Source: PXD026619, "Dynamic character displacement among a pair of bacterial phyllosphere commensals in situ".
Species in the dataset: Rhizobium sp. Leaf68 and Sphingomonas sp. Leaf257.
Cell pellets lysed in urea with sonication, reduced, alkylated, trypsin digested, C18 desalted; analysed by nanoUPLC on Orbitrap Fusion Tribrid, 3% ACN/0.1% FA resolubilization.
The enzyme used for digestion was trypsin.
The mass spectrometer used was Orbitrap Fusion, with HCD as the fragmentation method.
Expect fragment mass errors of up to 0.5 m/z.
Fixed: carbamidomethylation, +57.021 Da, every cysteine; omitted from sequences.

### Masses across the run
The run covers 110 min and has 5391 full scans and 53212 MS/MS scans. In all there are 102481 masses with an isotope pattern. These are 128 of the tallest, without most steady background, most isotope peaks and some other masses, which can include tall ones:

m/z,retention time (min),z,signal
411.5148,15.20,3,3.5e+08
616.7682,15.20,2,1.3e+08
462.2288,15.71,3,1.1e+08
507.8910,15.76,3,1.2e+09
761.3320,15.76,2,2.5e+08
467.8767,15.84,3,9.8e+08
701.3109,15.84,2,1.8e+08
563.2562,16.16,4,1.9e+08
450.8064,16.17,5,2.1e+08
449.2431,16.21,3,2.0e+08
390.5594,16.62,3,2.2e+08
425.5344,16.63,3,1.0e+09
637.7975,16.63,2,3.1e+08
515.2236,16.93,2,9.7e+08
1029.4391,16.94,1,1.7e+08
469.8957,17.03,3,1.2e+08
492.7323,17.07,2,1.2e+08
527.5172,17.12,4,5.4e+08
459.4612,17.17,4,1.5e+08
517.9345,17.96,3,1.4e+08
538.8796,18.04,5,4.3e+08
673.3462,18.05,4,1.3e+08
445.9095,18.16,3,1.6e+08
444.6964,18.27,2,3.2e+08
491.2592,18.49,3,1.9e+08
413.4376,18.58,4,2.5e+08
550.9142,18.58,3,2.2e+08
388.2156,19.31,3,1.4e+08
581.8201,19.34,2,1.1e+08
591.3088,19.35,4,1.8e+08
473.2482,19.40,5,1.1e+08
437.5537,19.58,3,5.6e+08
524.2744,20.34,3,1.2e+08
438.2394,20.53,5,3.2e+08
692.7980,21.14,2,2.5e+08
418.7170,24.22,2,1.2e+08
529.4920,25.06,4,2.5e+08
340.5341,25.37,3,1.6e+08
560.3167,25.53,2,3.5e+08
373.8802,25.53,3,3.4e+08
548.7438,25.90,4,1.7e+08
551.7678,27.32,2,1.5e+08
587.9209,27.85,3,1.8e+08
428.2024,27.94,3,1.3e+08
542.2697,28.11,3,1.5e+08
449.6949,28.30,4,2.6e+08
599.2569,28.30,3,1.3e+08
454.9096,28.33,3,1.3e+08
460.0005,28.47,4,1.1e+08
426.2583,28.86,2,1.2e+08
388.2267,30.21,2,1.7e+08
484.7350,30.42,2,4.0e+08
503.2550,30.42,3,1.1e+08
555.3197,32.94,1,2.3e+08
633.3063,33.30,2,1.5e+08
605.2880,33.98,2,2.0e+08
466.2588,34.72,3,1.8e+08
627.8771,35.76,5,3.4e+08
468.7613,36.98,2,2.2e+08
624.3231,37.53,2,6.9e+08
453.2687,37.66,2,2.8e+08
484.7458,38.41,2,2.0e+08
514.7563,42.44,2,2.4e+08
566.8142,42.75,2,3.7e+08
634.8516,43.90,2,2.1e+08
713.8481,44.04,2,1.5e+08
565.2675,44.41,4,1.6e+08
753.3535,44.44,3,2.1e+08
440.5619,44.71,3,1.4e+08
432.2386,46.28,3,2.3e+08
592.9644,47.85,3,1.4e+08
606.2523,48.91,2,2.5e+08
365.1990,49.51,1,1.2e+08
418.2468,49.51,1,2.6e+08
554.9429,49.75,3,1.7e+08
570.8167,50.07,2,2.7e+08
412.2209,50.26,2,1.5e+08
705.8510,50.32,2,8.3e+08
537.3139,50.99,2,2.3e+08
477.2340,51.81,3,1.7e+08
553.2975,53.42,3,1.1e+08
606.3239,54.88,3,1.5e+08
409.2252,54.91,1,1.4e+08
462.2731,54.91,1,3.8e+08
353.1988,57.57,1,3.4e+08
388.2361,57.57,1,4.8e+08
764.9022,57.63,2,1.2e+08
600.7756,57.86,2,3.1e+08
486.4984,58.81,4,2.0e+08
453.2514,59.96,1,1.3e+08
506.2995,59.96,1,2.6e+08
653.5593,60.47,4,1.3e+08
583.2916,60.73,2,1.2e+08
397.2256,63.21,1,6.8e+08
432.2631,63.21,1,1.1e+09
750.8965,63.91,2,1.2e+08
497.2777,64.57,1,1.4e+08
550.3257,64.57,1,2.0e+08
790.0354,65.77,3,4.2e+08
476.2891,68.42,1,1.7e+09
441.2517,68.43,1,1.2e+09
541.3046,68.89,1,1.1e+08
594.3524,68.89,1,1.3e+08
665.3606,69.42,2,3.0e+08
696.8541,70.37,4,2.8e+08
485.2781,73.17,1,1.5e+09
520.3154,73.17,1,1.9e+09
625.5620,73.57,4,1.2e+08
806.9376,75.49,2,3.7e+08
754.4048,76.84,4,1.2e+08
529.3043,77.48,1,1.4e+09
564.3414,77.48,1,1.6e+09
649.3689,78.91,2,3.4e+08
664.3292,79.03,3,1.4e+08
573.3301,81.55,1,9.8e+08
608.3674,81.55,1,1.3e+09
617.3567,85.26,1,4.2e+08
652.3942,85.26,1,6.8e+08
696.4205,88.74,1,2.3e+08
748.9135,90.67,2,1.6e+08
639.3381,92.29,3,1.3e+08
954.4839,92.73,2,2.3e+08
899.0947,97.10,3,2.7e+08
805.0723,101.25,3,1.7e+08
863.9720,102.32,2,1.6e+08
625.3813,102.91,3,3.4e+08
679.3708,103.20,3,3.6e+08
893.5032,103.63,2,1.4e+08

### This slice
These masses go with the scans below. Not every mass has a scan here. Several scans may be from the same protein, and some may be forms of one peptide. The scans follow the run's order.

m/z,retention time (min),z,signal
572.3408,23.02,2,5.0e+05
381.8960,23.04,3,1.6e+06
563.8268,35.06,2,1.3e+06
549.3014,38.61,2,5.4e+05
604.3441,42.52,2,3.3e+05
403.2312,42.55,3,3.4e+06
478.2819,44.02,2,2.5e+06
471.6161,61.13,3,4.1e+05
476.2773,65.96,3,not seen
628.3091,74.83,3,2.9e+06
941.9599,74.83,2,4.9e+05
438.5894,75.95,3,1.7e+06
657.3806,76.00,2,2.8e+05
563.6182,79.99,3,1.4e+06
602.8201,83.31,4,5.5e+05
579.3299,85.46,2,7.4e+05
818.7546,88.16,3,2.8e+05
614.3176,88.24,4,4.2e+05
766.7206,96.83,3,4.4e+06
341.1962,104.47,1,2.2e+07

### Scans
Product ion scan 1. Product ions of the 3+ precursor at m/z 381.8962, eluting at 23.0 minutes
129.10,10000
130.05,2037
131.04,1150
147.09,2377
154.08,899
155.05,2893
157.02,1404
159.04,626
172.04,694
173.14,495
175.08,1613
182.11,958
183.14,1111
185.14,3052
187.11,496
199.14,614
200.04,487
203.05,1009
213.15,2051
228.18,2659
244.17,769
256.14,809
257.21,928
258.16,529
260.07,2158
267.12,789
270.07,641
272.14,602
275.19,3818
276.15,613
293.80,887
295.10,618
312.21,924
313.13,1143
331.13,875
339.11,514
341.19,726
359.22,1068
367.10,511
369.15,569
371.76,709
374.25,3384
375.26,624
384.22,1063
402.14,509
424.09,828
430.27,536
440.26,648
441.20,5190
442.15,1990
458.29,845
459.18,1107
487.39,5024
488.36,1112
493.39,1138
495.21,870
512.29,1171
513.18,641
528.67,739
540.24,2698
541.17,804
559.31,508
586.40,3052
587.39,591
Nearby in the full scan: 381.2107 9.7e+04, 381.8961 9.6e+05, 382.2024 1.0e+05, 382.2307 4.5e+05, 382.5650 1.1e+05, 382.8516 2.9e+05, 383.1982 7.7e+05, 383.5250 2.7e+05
Peptide candidates:
1. QASDGVVIVKK (99%)
Annotation: 147.09 -> y1 +K; 275.19 -> y2 +K; 374.25 -> y3 +V; 487.39 -> y4 +I; 244.17 -> y4 2+; 586.40 -> y5 +V; 293.80 -> y5 2+; 371.76 -> y7 2+ +GV; 402.14 -> b4; 459.18 -> b5 +G; 129.10 -> y1-H2O; 257.21 -> y2-H2O; 182.11 -> b2-H2O; 270.07 -> b3-NH3; 441.20 -> b5-H2O; 540.24 -> b6-H2O; 375.26 -> y3 13C; 442.15 -> b5-H2O 13C; 488.36 -> y4 13C; 541.17 -> b6-H2O 13C; 587.39 -> y5 13C

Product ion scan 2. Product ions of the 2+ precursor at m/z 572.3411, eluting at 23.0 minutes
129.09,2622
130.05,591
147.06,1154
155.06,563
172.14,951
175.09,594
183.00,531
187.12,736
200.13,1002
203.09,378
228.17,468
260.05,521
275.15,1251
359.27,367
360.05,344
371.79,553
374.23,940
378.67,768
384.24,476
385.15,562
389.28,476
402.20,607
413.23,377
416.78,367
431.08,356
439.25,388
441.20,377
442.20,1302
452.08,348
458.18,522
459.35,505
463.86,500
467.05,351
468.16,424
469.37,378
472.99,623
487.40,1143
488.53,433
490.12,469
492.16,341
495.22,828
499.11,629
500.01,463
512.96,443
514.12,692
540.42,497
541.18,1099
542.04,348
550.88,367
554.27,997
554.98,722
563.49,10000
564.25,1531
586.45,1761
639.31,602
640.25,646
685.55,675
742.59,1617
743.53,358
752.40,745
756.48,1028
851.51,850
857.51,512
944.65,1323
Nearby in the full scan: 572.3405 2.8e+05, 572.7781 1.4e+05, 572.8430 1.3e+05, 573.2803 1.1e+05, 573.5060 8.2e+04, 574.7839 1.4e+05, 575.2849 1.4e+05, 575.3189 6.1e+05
The same neutral mass as scan 1, at another charge and at about the same time. The peaks in common include scan 1's b4, y1, y2, y4, y5 and y7 2+.
Peptide candidates:
1. QASDGVVIVKK (99%)
Annotation: 147.06 -> y1 +K; 275.15 -> y2 +K; 487.40 -> y4 +IV; 586.45 -> y5 +V; 685.55 -> y6 +V; 742.59 -> y7 +G; 371.79 -> y7 2+; 857.51 -> y8 +D; 944.65 -> y9 +S; 200.13 -> b2 +QA; 402.20 -> b4 +SD; 129.09 -> y1-H2O; 384.24 -> b4-H2O; 385.15 -> b4-NH3; 441.20 -> b5-H2O; 442.20 -> b5-NH3; 541.18 -> b6-NH3; 639.31 -> b7-H2O; 640.25 -> b7-NH3; 752.40 -> b8-H2O; 851.51 -> b9-H2O; 172.14 -> a2; 374.23 -> y3 or a4; 563.49 -> prec-H2O 2+; 488.53 -> y4 13C; 542.04 -> b6-NH3 13C; 743.53 -> y7 13C

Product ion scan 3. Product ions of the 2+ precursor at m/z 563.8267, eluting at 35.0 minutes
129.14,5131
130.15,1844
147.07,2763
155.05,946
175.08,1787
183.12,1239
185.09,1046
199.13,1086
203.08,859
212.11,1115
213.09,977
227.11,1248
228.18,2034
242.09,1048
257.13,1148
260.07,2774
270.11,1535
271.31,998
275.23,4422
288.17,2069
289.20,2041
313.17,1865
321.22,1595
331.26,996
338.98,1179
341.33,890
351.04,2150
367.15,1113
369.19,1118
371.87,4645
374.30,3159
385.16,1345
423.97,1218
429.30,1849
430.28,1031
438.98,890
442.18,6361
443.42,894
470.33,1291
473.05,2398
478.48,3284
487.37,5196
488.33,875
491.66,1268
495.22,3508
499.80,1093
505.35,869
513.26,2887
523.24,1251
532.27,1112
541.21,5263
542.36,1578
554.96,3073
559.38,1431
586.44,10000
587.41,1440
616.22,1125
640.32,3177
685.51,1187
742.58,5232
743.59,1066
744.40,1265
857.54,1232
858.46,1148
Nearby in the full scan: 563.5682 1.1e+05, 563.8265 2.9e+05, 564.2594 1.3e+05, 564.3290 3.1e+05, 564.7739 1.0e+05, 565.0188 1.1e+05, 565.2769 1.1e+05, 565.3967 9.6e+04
Against scan 1, this peptide measures about 17.03 Da lighter. Shared peaks include that scan's y1, y2, y3, y4, y5 and y7 2+. Moved by the same mass: that scan's b4 to 385.16, b5 to 442.18.
Peptide candidates:
1. [Gln->pyro-Glu]-QASDGVVIVKK (99%)
Annotation: 147.07 -> y1 +K; 275.23 -> y2 +K; 374.30 -> y3 +V; 487.37 -> y4 +I; 586.44 -> y5 +V; 685.51 -> y6 +V; 742.58 -> y7 +G; 371.87 -> y7 2+; 857.54 -> y8 +D; 429.30 -> y8 2+; 473.05 -> y9 2+ +S; 183.12 -> b2 +[Gln->pyro-Glu]-QA; 270.11 -> b3 +S; 385.16 -> b4 +D; 442.18 -> b5 +G; 541.21 -> b6 +V; 640.32 -> b7 +V; 129.14 -> y1-H2O; 470.33 -> y4-NH3; 367.15 -> b4-H2O; 523.24 -> b6-H2O; 155.05 -> a2; 242.09 -> a3; 554.96 -> prec-H2O 2+; 488.33 -> y4 13C; 542.36 -> b6 13C; 587.41 -> y5 13C; 743.59 -> y7 13C

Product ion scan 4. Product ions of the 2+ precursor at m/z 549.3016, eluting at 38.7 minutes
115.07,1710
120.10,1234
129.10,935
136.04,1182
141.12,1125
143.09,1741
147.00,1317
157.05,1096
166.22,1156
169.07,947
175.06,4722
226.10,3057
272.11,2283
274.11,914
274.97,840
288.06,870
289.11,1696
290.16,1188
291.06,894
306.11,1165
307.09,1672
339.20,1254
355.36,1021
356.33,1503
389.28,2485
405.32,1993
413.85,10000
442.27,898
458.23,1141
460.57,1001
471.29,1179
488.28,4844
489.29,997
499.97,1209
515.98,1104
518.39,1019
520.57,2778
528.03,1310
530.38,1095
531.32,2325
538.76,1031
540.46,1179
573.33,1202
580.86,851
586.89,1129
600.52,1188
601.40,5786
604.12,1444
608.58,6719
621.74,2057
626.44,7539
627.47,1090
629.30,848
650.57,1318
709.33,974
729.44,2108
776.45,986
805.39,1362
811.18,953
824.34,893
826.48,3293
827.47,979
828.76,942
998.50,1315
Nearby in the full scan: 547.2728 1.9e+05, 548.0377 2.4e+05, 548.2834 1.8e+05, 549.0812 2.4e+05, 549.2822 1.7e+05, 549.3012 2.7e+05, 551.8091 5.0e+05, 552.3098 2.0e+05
Peptide candidates:
1. VGDPQIVVDR (99%)
Annotation: 175.06 -> y1 +R; 290.16 -> y2 +D; 389.28 -> y3 +V; 488.28 -> y4 +V; 601.40 -> y5 +I; 729.44 -> y6 +Q; 826.48 -> y7 +P; 413.85 -> y7 2+; 998.50 -> y9 +GD; 499.97 -> y9 2+; 157.05 -> b2 +VG; 272.11 -> b3 +D; 709.33 -> b7; 129.10 -> a2; 471.29 -> y4-NH3 or y8 2+; 540.46 -> prec-H2O 2+; 489.29 -> y4 13C; 827.47 -> y7 13C

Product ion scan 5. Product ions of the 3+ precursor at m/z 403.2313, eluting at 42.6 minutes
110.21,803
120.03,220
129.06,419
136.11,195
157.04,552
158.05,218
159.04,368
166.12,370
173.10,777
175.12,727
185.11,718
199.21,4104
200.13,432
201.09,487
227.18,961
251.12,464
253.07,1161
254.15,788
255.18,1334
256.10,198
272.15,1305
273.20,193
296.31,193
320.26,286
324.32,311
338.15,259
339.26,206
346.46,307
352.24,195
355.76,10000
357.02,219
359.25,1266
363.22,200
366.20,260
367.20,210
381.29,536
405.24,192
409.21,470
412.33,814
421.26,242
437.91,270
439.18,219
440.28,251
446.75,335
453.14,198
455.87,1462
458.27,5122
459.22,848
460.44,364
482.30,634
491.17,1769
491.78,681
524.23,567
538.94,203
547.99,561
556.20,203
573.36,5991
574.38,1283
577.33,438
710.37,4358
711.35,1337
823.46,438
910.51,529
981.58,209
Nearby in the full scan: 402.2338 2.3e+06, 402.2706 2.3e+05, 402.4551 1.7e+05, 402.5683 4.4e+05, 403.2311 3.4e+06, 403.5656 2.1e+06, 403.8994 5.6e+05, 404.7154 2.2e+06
Peptide candidates:
1. LLASIHDVSPR (99%)
Annotation: 175.12 -> y1 +R; 272.15 -> y2 +P; 359.25 -> y3 +S; 458.27 -> y4 +V; 573.36 -> y5 +D; 710.37 -> y6 +H; 355.76 -> y6 2+; 823.46 -> y7 +I; 412.33 -> y7 2+; 910.51 -> y8 +S; 455.87 -> y8 2+; 981.58 -> y9 +A; 491.17 -> y9 2+; 547.99 -> y10 2+ +L; 227.18 -> b2 +LL; 255.18 -> y2-NH3; 440.28 -> y4-H2O; 199.21 -> a2; 110.21 -> imm. H; 459.22 -> y4 13C; 574.38 -> y5 13C; 711.35 -> y6 13C

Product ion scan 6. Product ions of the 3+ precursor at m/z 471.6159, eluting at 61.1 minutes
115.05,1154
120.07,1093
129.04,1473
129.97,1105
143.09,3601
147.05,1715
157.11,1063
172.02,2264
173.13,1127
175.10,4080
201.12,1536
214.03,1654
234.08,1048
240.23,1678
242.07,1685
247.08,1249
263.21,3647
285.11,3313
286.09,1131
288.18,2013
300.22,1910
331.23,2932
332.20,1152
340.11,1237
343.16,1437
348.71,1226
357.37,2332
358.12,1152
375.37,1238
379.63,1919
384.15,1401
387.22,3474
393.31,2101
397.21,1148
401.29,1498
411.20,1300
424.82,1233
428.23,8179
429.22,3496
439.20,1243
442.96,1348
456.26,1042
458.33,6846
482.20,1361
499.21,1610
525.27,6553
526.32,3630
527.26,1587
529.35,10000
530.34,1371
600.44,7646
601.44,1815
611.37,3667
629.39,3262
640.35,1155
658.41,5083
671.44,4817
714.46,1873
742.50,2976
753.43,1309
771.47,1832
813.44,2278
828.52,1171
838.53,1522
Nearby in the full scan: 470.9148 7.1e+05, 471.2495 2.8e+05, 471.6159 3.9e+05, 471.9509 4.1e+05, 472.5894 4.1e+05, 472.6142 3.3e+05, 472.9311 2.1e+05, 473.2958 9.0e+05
Peptide candidates:
1. GRQLSSLAAAAVLR (98%)
Annotation: 175.10 -> y1 +R; 288.18 -> y2 +L; 387.22 -> y3 +V; 458.33 -> y4 +A; 529.35 -> y5 +A; 671.44 -> y7 +AA; 629.39 -> b6; 742.50 -> b7 +L; 813.44 -> b8 +A; 442.96 -> b9 2+ +A; 157.11 -> y1-H2O; 525.27 -> b5-NH3; 600.44 -> y6 or y12 2+; 530.34 -> y5 13C

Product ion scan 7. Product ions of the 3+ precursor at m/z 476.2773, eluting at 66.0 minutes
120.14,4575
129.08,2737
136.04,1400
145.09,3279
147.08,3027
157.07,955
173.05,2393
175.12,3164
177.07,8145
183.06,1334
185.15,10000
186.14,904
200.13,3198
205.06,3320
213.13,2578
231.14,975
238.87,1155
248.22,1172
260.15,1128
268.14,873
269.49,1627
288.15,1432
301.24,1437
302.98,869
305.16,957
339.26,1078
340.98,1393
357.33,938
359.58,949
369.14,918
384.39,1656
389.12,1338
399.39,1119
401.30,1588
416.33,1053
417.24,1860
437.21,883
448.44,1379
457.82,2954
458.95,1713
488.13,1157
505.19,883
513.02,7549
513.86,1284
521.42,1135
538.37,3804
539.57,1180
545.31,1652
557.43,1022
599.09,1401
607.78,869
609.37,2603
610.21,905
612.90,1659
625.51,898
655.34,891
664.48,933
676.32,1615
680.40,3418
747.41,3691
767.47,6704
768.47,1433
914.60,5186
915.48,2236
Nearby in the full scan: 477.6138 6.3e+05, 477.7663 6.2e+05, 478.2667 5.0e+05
Peptide candidates:
1. VLTAQFSAAHILR (99%)
Annotation: 175.12 -> y1 +R; 288.15 -> y2 +L; 401.30 -> y3 +I; 538.37 -> y4 +H; 609.37 -> y5 +A; 680.40 -> y6 +A; 340.98 -> y6 2+; 767.47 -> y7 +S; 384.39 -> y7 2+; 914.60 -> y8 +F; 457.82 -> y8 2+; 557.43 -> y10 2+ +AQ; 607.78 -> y11 2+ +T; 664.48 -> y12 2+ +L; 213.13 -> b2 +VL; 747.41 -> b7; 157.07 -> y1-H2O; 185.15 -> a2; 120.14 -> imm. F; 539.57 -> y4 13C; 610.21 -> y5 13C; 768.47 -> y7 13C; 915.48 -> y8 13C

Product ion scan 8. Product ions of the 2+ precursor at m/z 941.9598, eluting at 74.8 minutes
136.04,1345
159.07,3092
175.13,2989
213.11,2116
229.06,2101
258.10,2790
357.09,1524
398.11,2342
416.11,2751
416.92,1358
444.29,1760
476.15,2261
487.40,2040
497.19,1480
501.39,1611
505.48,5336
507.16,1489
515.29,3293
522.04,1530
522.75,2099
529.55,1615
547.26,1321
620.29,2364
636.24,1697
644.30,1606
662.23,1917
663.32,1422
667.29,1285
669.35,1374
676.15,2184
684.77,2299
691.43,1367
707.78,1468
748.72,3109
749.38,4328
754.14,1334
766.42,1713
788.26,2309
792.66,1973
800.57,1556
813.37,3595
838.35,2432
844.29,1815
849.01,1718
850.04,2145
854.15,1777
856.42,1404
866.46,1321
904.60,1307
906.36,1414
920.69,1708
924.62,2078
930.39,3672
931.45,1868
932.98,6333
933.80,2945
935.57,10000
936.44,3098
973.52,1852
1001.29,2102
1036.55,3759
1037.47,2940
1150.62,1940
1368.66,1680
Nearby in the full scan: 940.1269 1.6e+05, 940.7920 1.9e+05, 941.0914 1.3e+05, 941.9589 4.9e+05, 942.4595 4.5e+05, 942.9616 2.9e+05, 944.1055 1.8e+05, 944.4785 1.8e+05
Peptide candidates:
1. SAVEGAFANTPFADMAKR (99%)
Annotation: 175.13 -> y1 +R; 505.48 -> y4 +MAK; 620.29 -> y5 +D; 691.43 -> y6 +A; 838.35 -> y7 +F; 935.57 -> y8 +P; 1036.55 -> y9 +T; 1150.62 -> y10 +N; 1368.66 -> y12 +FA; 684.77 -> y12 2+; 748.72 -> y14 2+ +GA; 813.37 -> y15 2+ +E; 159.07 -> b2 +SA; 258.10 -> b3 +V; 444.29 -> b5 +EG; 515.29 -> b6 +A; 662.23 -> b7 +F; 497.19 -> b6-H2O; 644.30 -> b7-H2O; 930.39 -> b10-H2O; 932.98 -> prec-H2O 2+; 936.44 -> y8 13C; 1037.47 -> y9 13C

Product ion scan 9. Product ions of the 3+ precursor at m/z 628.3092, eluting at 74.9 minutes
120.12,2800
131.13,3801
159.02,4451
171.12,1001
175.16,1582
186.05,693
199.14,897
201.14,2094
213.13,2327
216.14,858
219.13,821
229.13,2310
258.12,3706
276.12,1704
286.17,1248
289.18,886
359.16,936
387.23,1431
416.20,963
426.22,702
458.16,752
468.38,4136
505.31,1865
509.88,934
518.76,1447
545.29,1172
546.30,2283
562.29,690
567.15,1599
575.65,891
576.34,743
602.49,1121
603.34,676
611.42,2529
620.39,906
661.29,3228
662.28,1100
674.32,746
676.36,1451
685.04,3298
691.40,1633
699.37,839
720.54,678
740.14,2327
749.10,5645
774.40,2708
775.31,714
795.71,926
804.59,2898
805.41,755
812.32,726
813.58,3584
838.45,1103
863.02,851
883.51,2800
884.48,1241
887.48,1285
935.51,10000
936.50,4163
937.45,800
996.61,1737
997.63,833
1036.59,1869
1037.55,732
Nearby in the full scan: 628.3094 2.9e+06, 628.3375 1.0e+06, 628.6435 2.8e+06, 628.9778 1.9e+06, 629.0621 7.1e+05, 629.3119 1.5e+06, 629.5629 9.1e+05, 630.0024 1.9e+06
The same neutral mass as scan 8, in a different charge state and at about the same time. Recurring here: that scan's y5, y6, y7, y8, y9, y12 2+, y14 2+ and y15 2+.
Peptide candidates:
1. SAVEGAFANTPFADMAKR (99%)
Annotation: 175.16 -> y1 +R; 505.31 -> y4 +MAK; 620.39 -> y5 +D; 691.40 -> y6 +A; 838.45 -> y7 +F; 935.51 -> y8 +P; 468.38 -> y8 2+; 1036.59 -> y9 +T; 518.76 -> y9 2+; 611.42 -> y11 2+ +AN; 685.04 -> y12 2+ +F; 720.54 -> y13 2+ +A; 749.10 -> y14 2+ +G; 813.58 -> y15 2+ +E; 863.02 -> y16 2+ +V; 159.02 -> b2 +SA; 258.12 -> b3 +V; 387.23 -> b4 +E; 286.17 -> y2-NH3; 674.32 -> y6-NH3; 804.59 -> y15-H2O 2+; 426.22 -> b5-H2O; 131.13 -> a2; 416.20 -> a5; 575.65 -> y16 3+ or y10 2+; 120.12 -> imm. F; 936.50 -> y8 13C; 1037.55 -> y9 13C

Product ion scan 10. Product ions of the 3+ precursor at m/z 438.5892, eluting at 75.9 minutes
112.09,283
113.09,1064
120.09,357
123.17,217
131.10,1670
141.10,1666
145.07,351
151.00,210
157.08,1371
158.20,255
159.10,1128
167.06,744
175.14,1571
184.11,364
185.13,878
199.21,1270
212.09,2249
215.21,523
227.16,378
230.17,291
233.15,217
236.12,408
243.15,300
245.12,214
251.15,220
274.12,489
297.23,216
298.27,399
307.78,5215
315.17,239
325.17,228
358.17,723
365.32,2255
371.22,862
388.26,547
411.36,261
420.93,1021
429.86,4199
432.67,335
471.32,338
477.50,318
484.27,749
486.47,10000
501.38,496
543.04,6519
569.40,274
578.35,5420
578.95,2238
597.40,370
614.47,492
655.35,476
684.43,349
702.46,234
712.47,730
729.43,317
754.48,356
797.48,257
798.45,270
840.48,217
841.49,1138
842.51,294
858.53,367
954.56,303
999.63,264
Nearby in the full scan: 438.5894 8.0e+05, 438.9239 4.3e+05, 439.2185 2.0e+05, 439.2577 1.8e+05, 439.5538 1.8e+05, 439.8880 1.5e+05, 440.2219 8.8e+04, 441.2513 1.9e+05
Peptide candidates:
1. GTALIEDIIGRR (99%)
Annotation: 175.14 -> y1 +R; 388.26 -> y3 +GR; 501.38 -> y4 +I; 614.47 -> y5 +I; 307.78 -> y5 2+; 729.43 -> y6 +D; 365.32 -> y6 2+; 858.53 -> y7 +E; 429.86 -> y7 2+; 486.47 -> y8 2+ +I; 543.04 -> y9 2+ +L; 578.35 -> y10 2+ +A; 159.10 -> b2 +GT; 230.17 -> b3 +A; 157.08 -> y1-H2O; 371.22 -> y3-NH3; 597.40 -> y5-NH3; 841.49 -> y7-NH3; 420.93 -> y7-H2O 2+; 141.10 -> b2-H2O; 212.09 -> b3-H2O; 325.17 -> b4-H2O; 131.10 -> a2; 842.51 -> y7-NH3 13C

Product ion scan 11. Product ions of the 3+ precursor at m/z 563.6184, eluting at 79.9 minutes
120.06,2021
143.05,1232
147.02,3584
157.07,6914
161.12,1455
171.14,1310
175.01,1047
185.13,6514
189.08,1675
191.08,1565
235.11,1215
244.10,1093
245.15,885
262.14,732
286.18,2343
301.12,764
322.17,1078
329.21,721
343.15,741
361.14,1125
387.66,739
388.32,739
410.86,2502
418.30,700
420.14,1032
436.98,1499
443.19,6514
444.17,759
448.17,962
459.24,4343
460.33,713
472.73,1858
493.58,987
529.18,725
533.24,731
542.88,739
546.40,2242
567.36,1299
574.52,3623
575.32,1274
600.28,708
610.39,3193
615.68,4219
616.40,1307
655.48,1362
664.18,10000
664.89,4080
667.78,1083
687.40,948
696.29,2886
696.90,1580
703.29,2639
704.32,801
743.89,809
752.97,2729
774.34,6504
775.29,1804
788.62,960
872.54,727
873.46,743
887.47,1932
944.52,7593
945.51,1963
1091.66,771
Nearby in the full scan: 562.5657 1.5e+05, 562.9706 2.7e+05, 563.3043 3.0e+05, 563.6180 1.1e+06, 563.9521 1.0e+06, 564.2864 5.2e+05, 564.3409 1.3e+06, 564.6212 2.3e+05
Peptide candidates:
1. LALGDAGFGLAEDHFR (99%)
Annotation: 175.01 -> y1 +R; 322.17 -> y2 +F; 459.24 -> y3 +H; 703.29 -> y5 +ED; 774.34 -> y6 +A; 387.66 -> y6 2+; 887.47 -> y7 +L; 944.52 -> y8 +G; 472.73 -> y8 2+; 1091.66 -> y9 +F; 546.40 -> y9 2+; 610.39 -> y11 2+ +AG; 667.78 -> y12 2+ +D; 696.29 -> y13 2+ +G; 752.97 -> y14 2+ +L; 788.62 -> y15 2+ +A; 185.13 -> b2 +LA; 615.68 -> b13 2+; 687.40 -> y13-H2O 2+; 743.89 -> y14-H2O 2+; 157.07 -> y1-H2O or a2; 574.52 -> y10 2+ or y4; 120.06 -> imm. F; 460.33 -> y3 13C; 704.32 -> y5 13C; 775.29 -> y6 13C; 945.51 -> y8 13C

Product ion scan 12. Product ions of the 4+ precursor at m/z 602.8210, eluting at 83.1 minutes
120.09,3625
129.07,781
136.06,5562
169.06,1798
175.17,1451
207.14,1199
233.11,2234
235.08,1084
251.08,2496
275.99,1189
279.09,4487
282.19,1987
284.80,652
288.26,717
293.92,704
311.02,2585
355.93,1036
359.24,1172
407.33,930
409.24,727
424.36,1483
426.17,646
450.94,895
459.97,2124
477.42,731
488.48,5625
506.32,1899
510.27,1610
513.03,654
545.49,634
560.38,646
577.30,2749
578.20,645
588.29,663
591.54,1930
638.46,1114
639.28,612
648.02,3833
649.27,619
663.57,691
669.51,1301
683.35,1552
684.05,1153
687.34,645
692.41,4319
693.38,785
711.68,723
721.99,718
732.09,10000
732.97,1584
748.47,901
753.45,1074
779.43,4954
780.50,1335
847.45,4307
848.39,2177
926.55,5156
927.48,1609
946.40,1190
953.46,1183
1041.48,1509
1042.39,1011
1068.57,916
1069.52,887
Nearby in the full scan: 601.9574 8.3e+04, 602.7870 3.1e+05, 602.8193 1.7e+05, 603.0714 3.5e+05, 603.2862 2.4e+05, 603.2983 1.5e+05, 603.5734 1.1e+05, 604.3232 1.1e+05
Peptide candidates:
1. VAVHPGDNGVPALLDSIDKTYAR (99%)
Annotation: 175.17 -> y1 +R; 409.24 -> y3 +YA; 510.27 -> y4 +T; 638.46 -> y5 +K; 753.45 -> y6 +D; 953.46 -> y8 +SI; 477.42 -> y8 2+; 1068.57 -> y9 +D; 591.54 -> y10 2+ +L; 648.02 -> y11 2+ +L; 683.35 -> y12 2+ +A; 732.09 -> y13 2+ +P; 488.48 -> y13 3+; 407.33 -> b4; 847.45 -> b9; 424.36 -> b9 2+; 946.40 -> b10 +V; 721.99 -> b21 3+; 136.06 -> imm. Y; 639.28 -> y5 13C; 848.39 -> b9 13C

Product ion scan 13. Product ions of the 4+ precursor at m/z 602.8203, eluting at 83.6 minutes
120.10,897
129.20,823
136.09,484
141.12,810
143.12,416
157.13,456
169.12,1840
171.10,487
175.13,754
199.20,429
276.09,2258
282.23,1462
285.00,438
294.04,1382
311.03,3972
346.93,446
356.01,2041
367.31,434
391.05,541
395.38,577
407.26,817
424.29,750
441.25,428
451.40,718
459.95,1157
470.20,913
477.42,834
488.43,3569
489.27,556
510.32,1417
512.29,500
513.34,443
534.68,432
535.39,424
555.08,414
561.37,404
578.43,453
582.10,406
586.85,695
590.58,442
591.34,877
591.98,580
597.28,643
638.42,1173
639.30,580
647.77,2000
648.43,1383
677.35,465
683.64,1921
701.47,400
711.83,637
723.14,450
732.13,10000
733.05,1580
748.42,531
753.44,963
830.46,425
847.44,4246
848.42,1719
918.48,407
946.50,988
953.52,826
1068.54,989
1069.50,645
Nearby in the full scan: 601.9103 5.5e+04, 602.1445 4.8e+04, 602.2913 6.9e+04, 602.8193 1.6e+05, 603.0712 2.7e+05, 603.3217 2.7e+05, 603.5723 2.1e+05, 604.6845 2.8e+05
The same precursor as scan 12 and at about the same time. Recurring here: scan 12's y8, y8 2+, y9, y10 2+, y11 2+, y12 2+, y13 2+ and y13 3+.
Peptide candidates:
1. VAVHPGDNGVPALLDSIDKTYAR (99%)
Annotation: 175.13 -> y1 +R; 510.32 -> y4 +TYA; 638.42 -> y5 +K; 753.44 -> y6 +D; 953.52 -> y8 +SI; 477.42 -> y8 2+; 1068.54 -> y9 +D; 591.34 -> y10 2+ +L; 647.77 -> y11 2+ +L; 683.64 -> y12 2+ +A; 732.13 -> y13 2+ +P; 488.43 -> y13 3+; 171.10 -> b2 +VA; 407.26 -> b4 +VH; 561.37 -> b6 +PG; 847.44 -> b9 +DNG; 424.29 -> b9 2+; 946.50 -> b10 +V; 157.13 -> y1-H2O; 830.46 -> b9-NH3; 143.12 -> a2; 918.48 -> a10; 136.09 -> imm. Y; 639.30 -> y5 13C; 848.42 -> b9 13C; 1069.50 -> y9 13C

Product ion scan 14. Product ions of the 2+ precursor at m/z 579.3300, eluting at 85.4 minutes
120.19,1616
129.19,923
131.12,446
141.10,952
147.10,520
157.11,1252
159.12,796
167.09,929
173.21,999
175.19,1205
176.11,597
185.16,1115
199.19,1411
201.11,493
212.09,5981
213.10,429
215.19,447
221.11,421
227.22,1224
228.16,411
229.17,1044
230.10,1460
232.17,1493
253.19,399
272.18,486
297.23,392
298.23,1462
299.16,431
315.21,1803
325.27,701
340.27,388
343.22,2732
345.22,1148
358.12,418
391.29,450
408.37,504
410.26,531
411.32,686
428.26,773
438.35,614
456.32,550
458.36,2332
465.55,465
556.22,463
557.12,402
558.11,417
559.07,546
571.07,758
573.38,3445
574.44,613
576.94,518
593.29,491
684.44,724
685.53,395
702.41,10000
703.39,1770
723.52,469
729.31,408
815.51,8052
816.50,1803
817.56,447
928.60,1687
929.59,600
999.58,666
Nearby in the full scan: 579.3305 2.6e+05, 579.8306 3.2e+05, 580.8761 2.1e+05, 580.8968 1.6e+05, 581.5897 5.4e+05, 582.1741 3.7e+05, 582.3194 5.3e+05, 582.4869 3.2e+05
Compared with scan 10, this peptide measures about 156.10 Da lighter. Shared peaks include scan 10's b2, b3 and y1. Shifted by that mass: that scan's y3 to 232.17 (y2 here), y4 to 345.22 (y3 here), y5 to 458.36 (y4 here), y6 to 573.38 (y5 here), y7 to 702.41 (y6 here).
Peptide candidates:
1. GTALIEDIIGR (99%)
Annotation: 175.19 -> y1 +R; 232.17 -> y2 +G; 345.22 -> y3 +I; 458.36 -> y4 +I; 573.38 -> y5 +D; 702.41 -> y6 +E; 815.51 -> y7 +I; 408.37 -> y7 2+; 928.60 -> y8 +L; 999.58 -> y9 +A; 159.12 -> b2 +GT; 230.10 -> b3 +A; 343.22 -> b4 +L; 456.32 -> b5 +I; 157.11 -> y1-H2O; 215.19 -> y2-NH3; 684.44 -> y6-H2O; 141.10 -> b2-H2O; 212.09 -> b3-H2O; 325.27 -> b4-H2O; 438.35 -> b5-H2O; 131.12 -> a2; 315.21 -> a4; 574.44 -> y5 13C; 685.53 -> y6-H2O 13C; 703.39 -> y6 13C; 816.50 -> y7 13C; 929.59 -> y8 13C

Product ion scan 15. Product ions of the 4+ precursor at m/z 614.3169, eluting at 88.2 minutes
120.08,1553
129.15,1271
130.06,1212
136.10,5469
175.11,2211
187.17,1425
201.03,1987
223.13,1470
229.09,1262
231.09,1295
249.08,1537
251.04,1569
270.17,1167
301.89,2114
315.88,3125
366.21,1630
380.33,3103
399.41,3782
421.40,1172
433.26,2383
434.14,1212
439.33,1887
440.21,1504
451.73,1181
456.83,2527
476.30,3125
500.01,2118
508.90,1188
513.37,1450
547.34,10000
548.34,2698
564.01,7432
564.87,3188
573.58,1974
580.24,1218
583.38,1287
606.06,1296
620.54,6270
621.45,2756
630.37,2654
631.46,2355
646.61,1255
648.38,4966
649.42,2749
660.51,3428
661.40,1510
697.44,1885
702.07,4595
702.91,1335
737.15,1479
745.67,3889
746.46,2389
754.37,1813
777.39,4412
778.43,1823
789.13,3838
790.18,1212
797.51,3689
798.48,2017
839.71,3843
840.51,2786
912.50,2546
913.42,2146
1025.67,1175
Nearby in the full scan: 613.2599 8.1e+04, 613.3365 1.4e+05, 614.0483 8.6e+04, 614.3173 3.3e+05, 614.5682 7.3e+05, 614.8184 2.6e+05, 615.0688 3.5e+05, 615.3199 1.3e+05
Peptide candidates:
1. RLYNTETSSYITLDHLAGMIR (99%)
Annotation: 175.11 -> y1 +R; 476.30 -> y4 +GMI; 660.51 -> y6 +LA; 797.51 -> y7 +H; 399.41 -> y7 2+; 912.50 -> y8 +D; 456.83 -> y8 2+; 1025.67 -> y9 +L; 513.37 -> y9 2+; 564.01 -> y10 2+ +T; 620.54 -> y11 2+ +I; 702.07 -> y12 2+ +Y; 745.67 -> y13 2+ +S; 789.13 -> y14 2+ +S; 839.71 -> y15 2+ +T; 433.26 -> b3 +RLY; 648.38 -> b5 +NT; 777.39 -> b6 +E; 630.37 -> b5-H2O; 129.15 -> a1; 270.17 -> b2 or y2-H2O; 547.34 -> y5 or b4; 136.10 -> imm. Y; 649.42 -> b5 13C; 661.40 -> y6 13C; 778.43 -> b6 13C; 798.48 -> y7 13C

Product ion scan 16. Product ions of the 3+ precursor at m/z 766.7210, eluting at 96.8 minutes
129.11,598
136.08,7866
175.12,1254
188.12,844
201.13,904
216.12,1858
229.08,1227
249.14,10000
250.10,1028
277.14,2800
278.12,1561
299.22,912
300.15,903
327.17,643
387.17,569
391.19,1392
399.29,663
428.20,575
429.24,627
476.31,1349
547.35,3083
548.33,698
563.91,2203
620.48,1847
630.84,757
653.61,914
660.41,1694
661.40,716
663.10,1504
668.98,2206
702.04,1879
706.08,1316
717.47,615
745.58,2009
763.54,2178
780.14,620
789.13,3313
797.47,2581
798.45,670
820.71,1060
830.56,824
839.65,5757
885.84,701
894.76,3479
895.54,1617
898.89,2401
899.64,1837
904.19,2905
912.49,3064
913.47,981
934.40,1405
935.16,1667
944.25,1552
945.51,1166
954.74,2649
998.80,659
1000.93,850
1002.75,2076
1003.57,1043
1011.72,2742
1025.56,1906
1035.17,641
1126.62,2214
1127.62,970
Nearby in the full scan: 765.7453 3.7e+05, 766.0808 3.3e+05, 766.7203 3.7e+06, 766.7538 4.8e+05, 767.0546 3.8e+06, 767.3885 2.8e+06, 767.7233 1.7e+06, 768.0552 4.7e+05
Against scan 15, the neutral mass is about 156.10 Da lighter. The peaks in common include that scan's y8, y9, y10 2+, y11 2+, y12 2+, y13 2+, y14 2+ and y15 2+. Shifted by that mass: that scan's b3 to 277.14 (b2 here).
Peptide candidates:
1. LYNTETSSYITLDHLAGMIR (99%)
Annotation: 175.12 -> y1 +R; 476.31 -> y4 +GMI; 547.35 -> y5 +A; 660.41 -> y6 +L; 797.47 -> y7 +H; 399.29 -> y7 2+; 912.49 -> y8 +D; 1025.56 -> y9 +L; 1126.62 -> y10 +T; 563.91 -> y10 2+; 620.48 -> y11 2+ +I; 702.04 -> y12 2+ +Y; 745.58 -> y13 2+ +S; 789.13 -> y14 2+ +S; 839.65 -> y15 2+ +T; 904.19 -> y16 2+ +E; 954.74 -> y17 2+ +T; 1011.72 -> y18 2+ +N; 277.14 -> b2 +LY; 391.19 -> b3 +N; 780.14 -> y14-H2O 2+; 830.56 -> y15-H2O 2+; 945.51 -> y17-H2O 2+; 249.14 -> a2; 136.08 -> imm. Y; 548.33 -> y5 13C; 661.40 -> y6 13C; 798.45 -> y7 13C; 913.47 -> y8 13C; 1127.62 -> y10 13C

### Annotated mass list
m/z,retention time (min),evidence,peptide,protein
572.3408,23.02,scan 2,QASDGVVIVKK,phaR
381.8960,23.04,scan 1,QASDGVVIVKK,phaR
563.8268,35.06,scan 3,[Gln->pyro-Glu]-QASDGVVIVKK,phaR
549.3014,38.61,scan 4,VGDPQIVVDR,Outer membrane protein (A0A147HXP6)
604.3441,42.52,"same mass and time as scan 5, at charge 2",LLASIHDVSPR,Polysaccharide deacetylase (A0A147J7D0)
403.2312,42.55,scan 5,LLASIHDVSPR,Polysaccharide deacetylase (A0A147J7D0)
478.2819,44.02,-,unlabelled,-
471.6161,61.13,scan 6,GRQLSSLAAAAVLR,Polysaccharide deacetylase (A0A147J7D0)
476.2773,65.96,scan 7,VLTAQFSAAHILR,Outer membrane protein (A0A147HXP6)
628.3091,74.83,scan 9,SAVEGAFANTPFADMAKR,phaR
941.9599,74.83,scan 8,SAVEGAFANTPFADMAKR,phaR
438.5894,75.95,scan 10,GTALIEDIIGRR,Polysaccharide deacetylase (A0A147J7D0)
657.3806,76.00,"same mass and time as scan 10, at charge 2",GTALIEDIIGRR,Polysaccharide deacetylase (A0A147J7D0)
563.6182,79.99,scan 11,LALGDAGFGLAEDHFR,Polysaccharide deacetylase (A0A147J7D0)
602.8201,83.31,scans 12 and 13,VAVHPGDNGVPALLDSIDKTYAR,Polysaccharide deacetylase (A0A147J7D0)
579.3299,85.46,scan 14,GTALIEDIIGR,Polysaccharide deacetylase (A0A147J7D0)
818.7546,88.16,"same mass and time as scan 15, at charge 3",RLYNTETSSYITLDHLAGMIR,phaR
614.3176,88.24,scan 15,RLYNTETSSYITLDHLAGMIR,phaR
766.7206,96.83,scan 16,LYNTETSSYITLDHLAGMIR,phaR
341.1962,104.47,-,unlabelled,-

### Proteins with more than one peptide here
- Scans 1, 2, 3, 8, 9, 15 and 16: 4 peptides of Polyhydroxyalkanoate synthesis repressor PhaR (phaR, A0ABU5LLU1, Sphingomonas sanguinis). These scans cover residues 4-14, 19-39 and 115-132 of its 185 residues.
- Scans 4 and 7: 2 peptides of Outer membrane protein (NS319_09790, A0A147HXP6, Sphingomonas sanguinis). These scans cover residues 243-252 and 405-417 of its 668 residues.
- Scans 5, 6, 10, 11, 12, 13 and 14: 6 peptides of Polysaccharide deacetylase (NS258_11445, A0A147J7D0, Sphingomonas sanguinis). These scans cover residues 4-14, 116-127, 144-159, 183-196 and 207-229 of its 245 residues.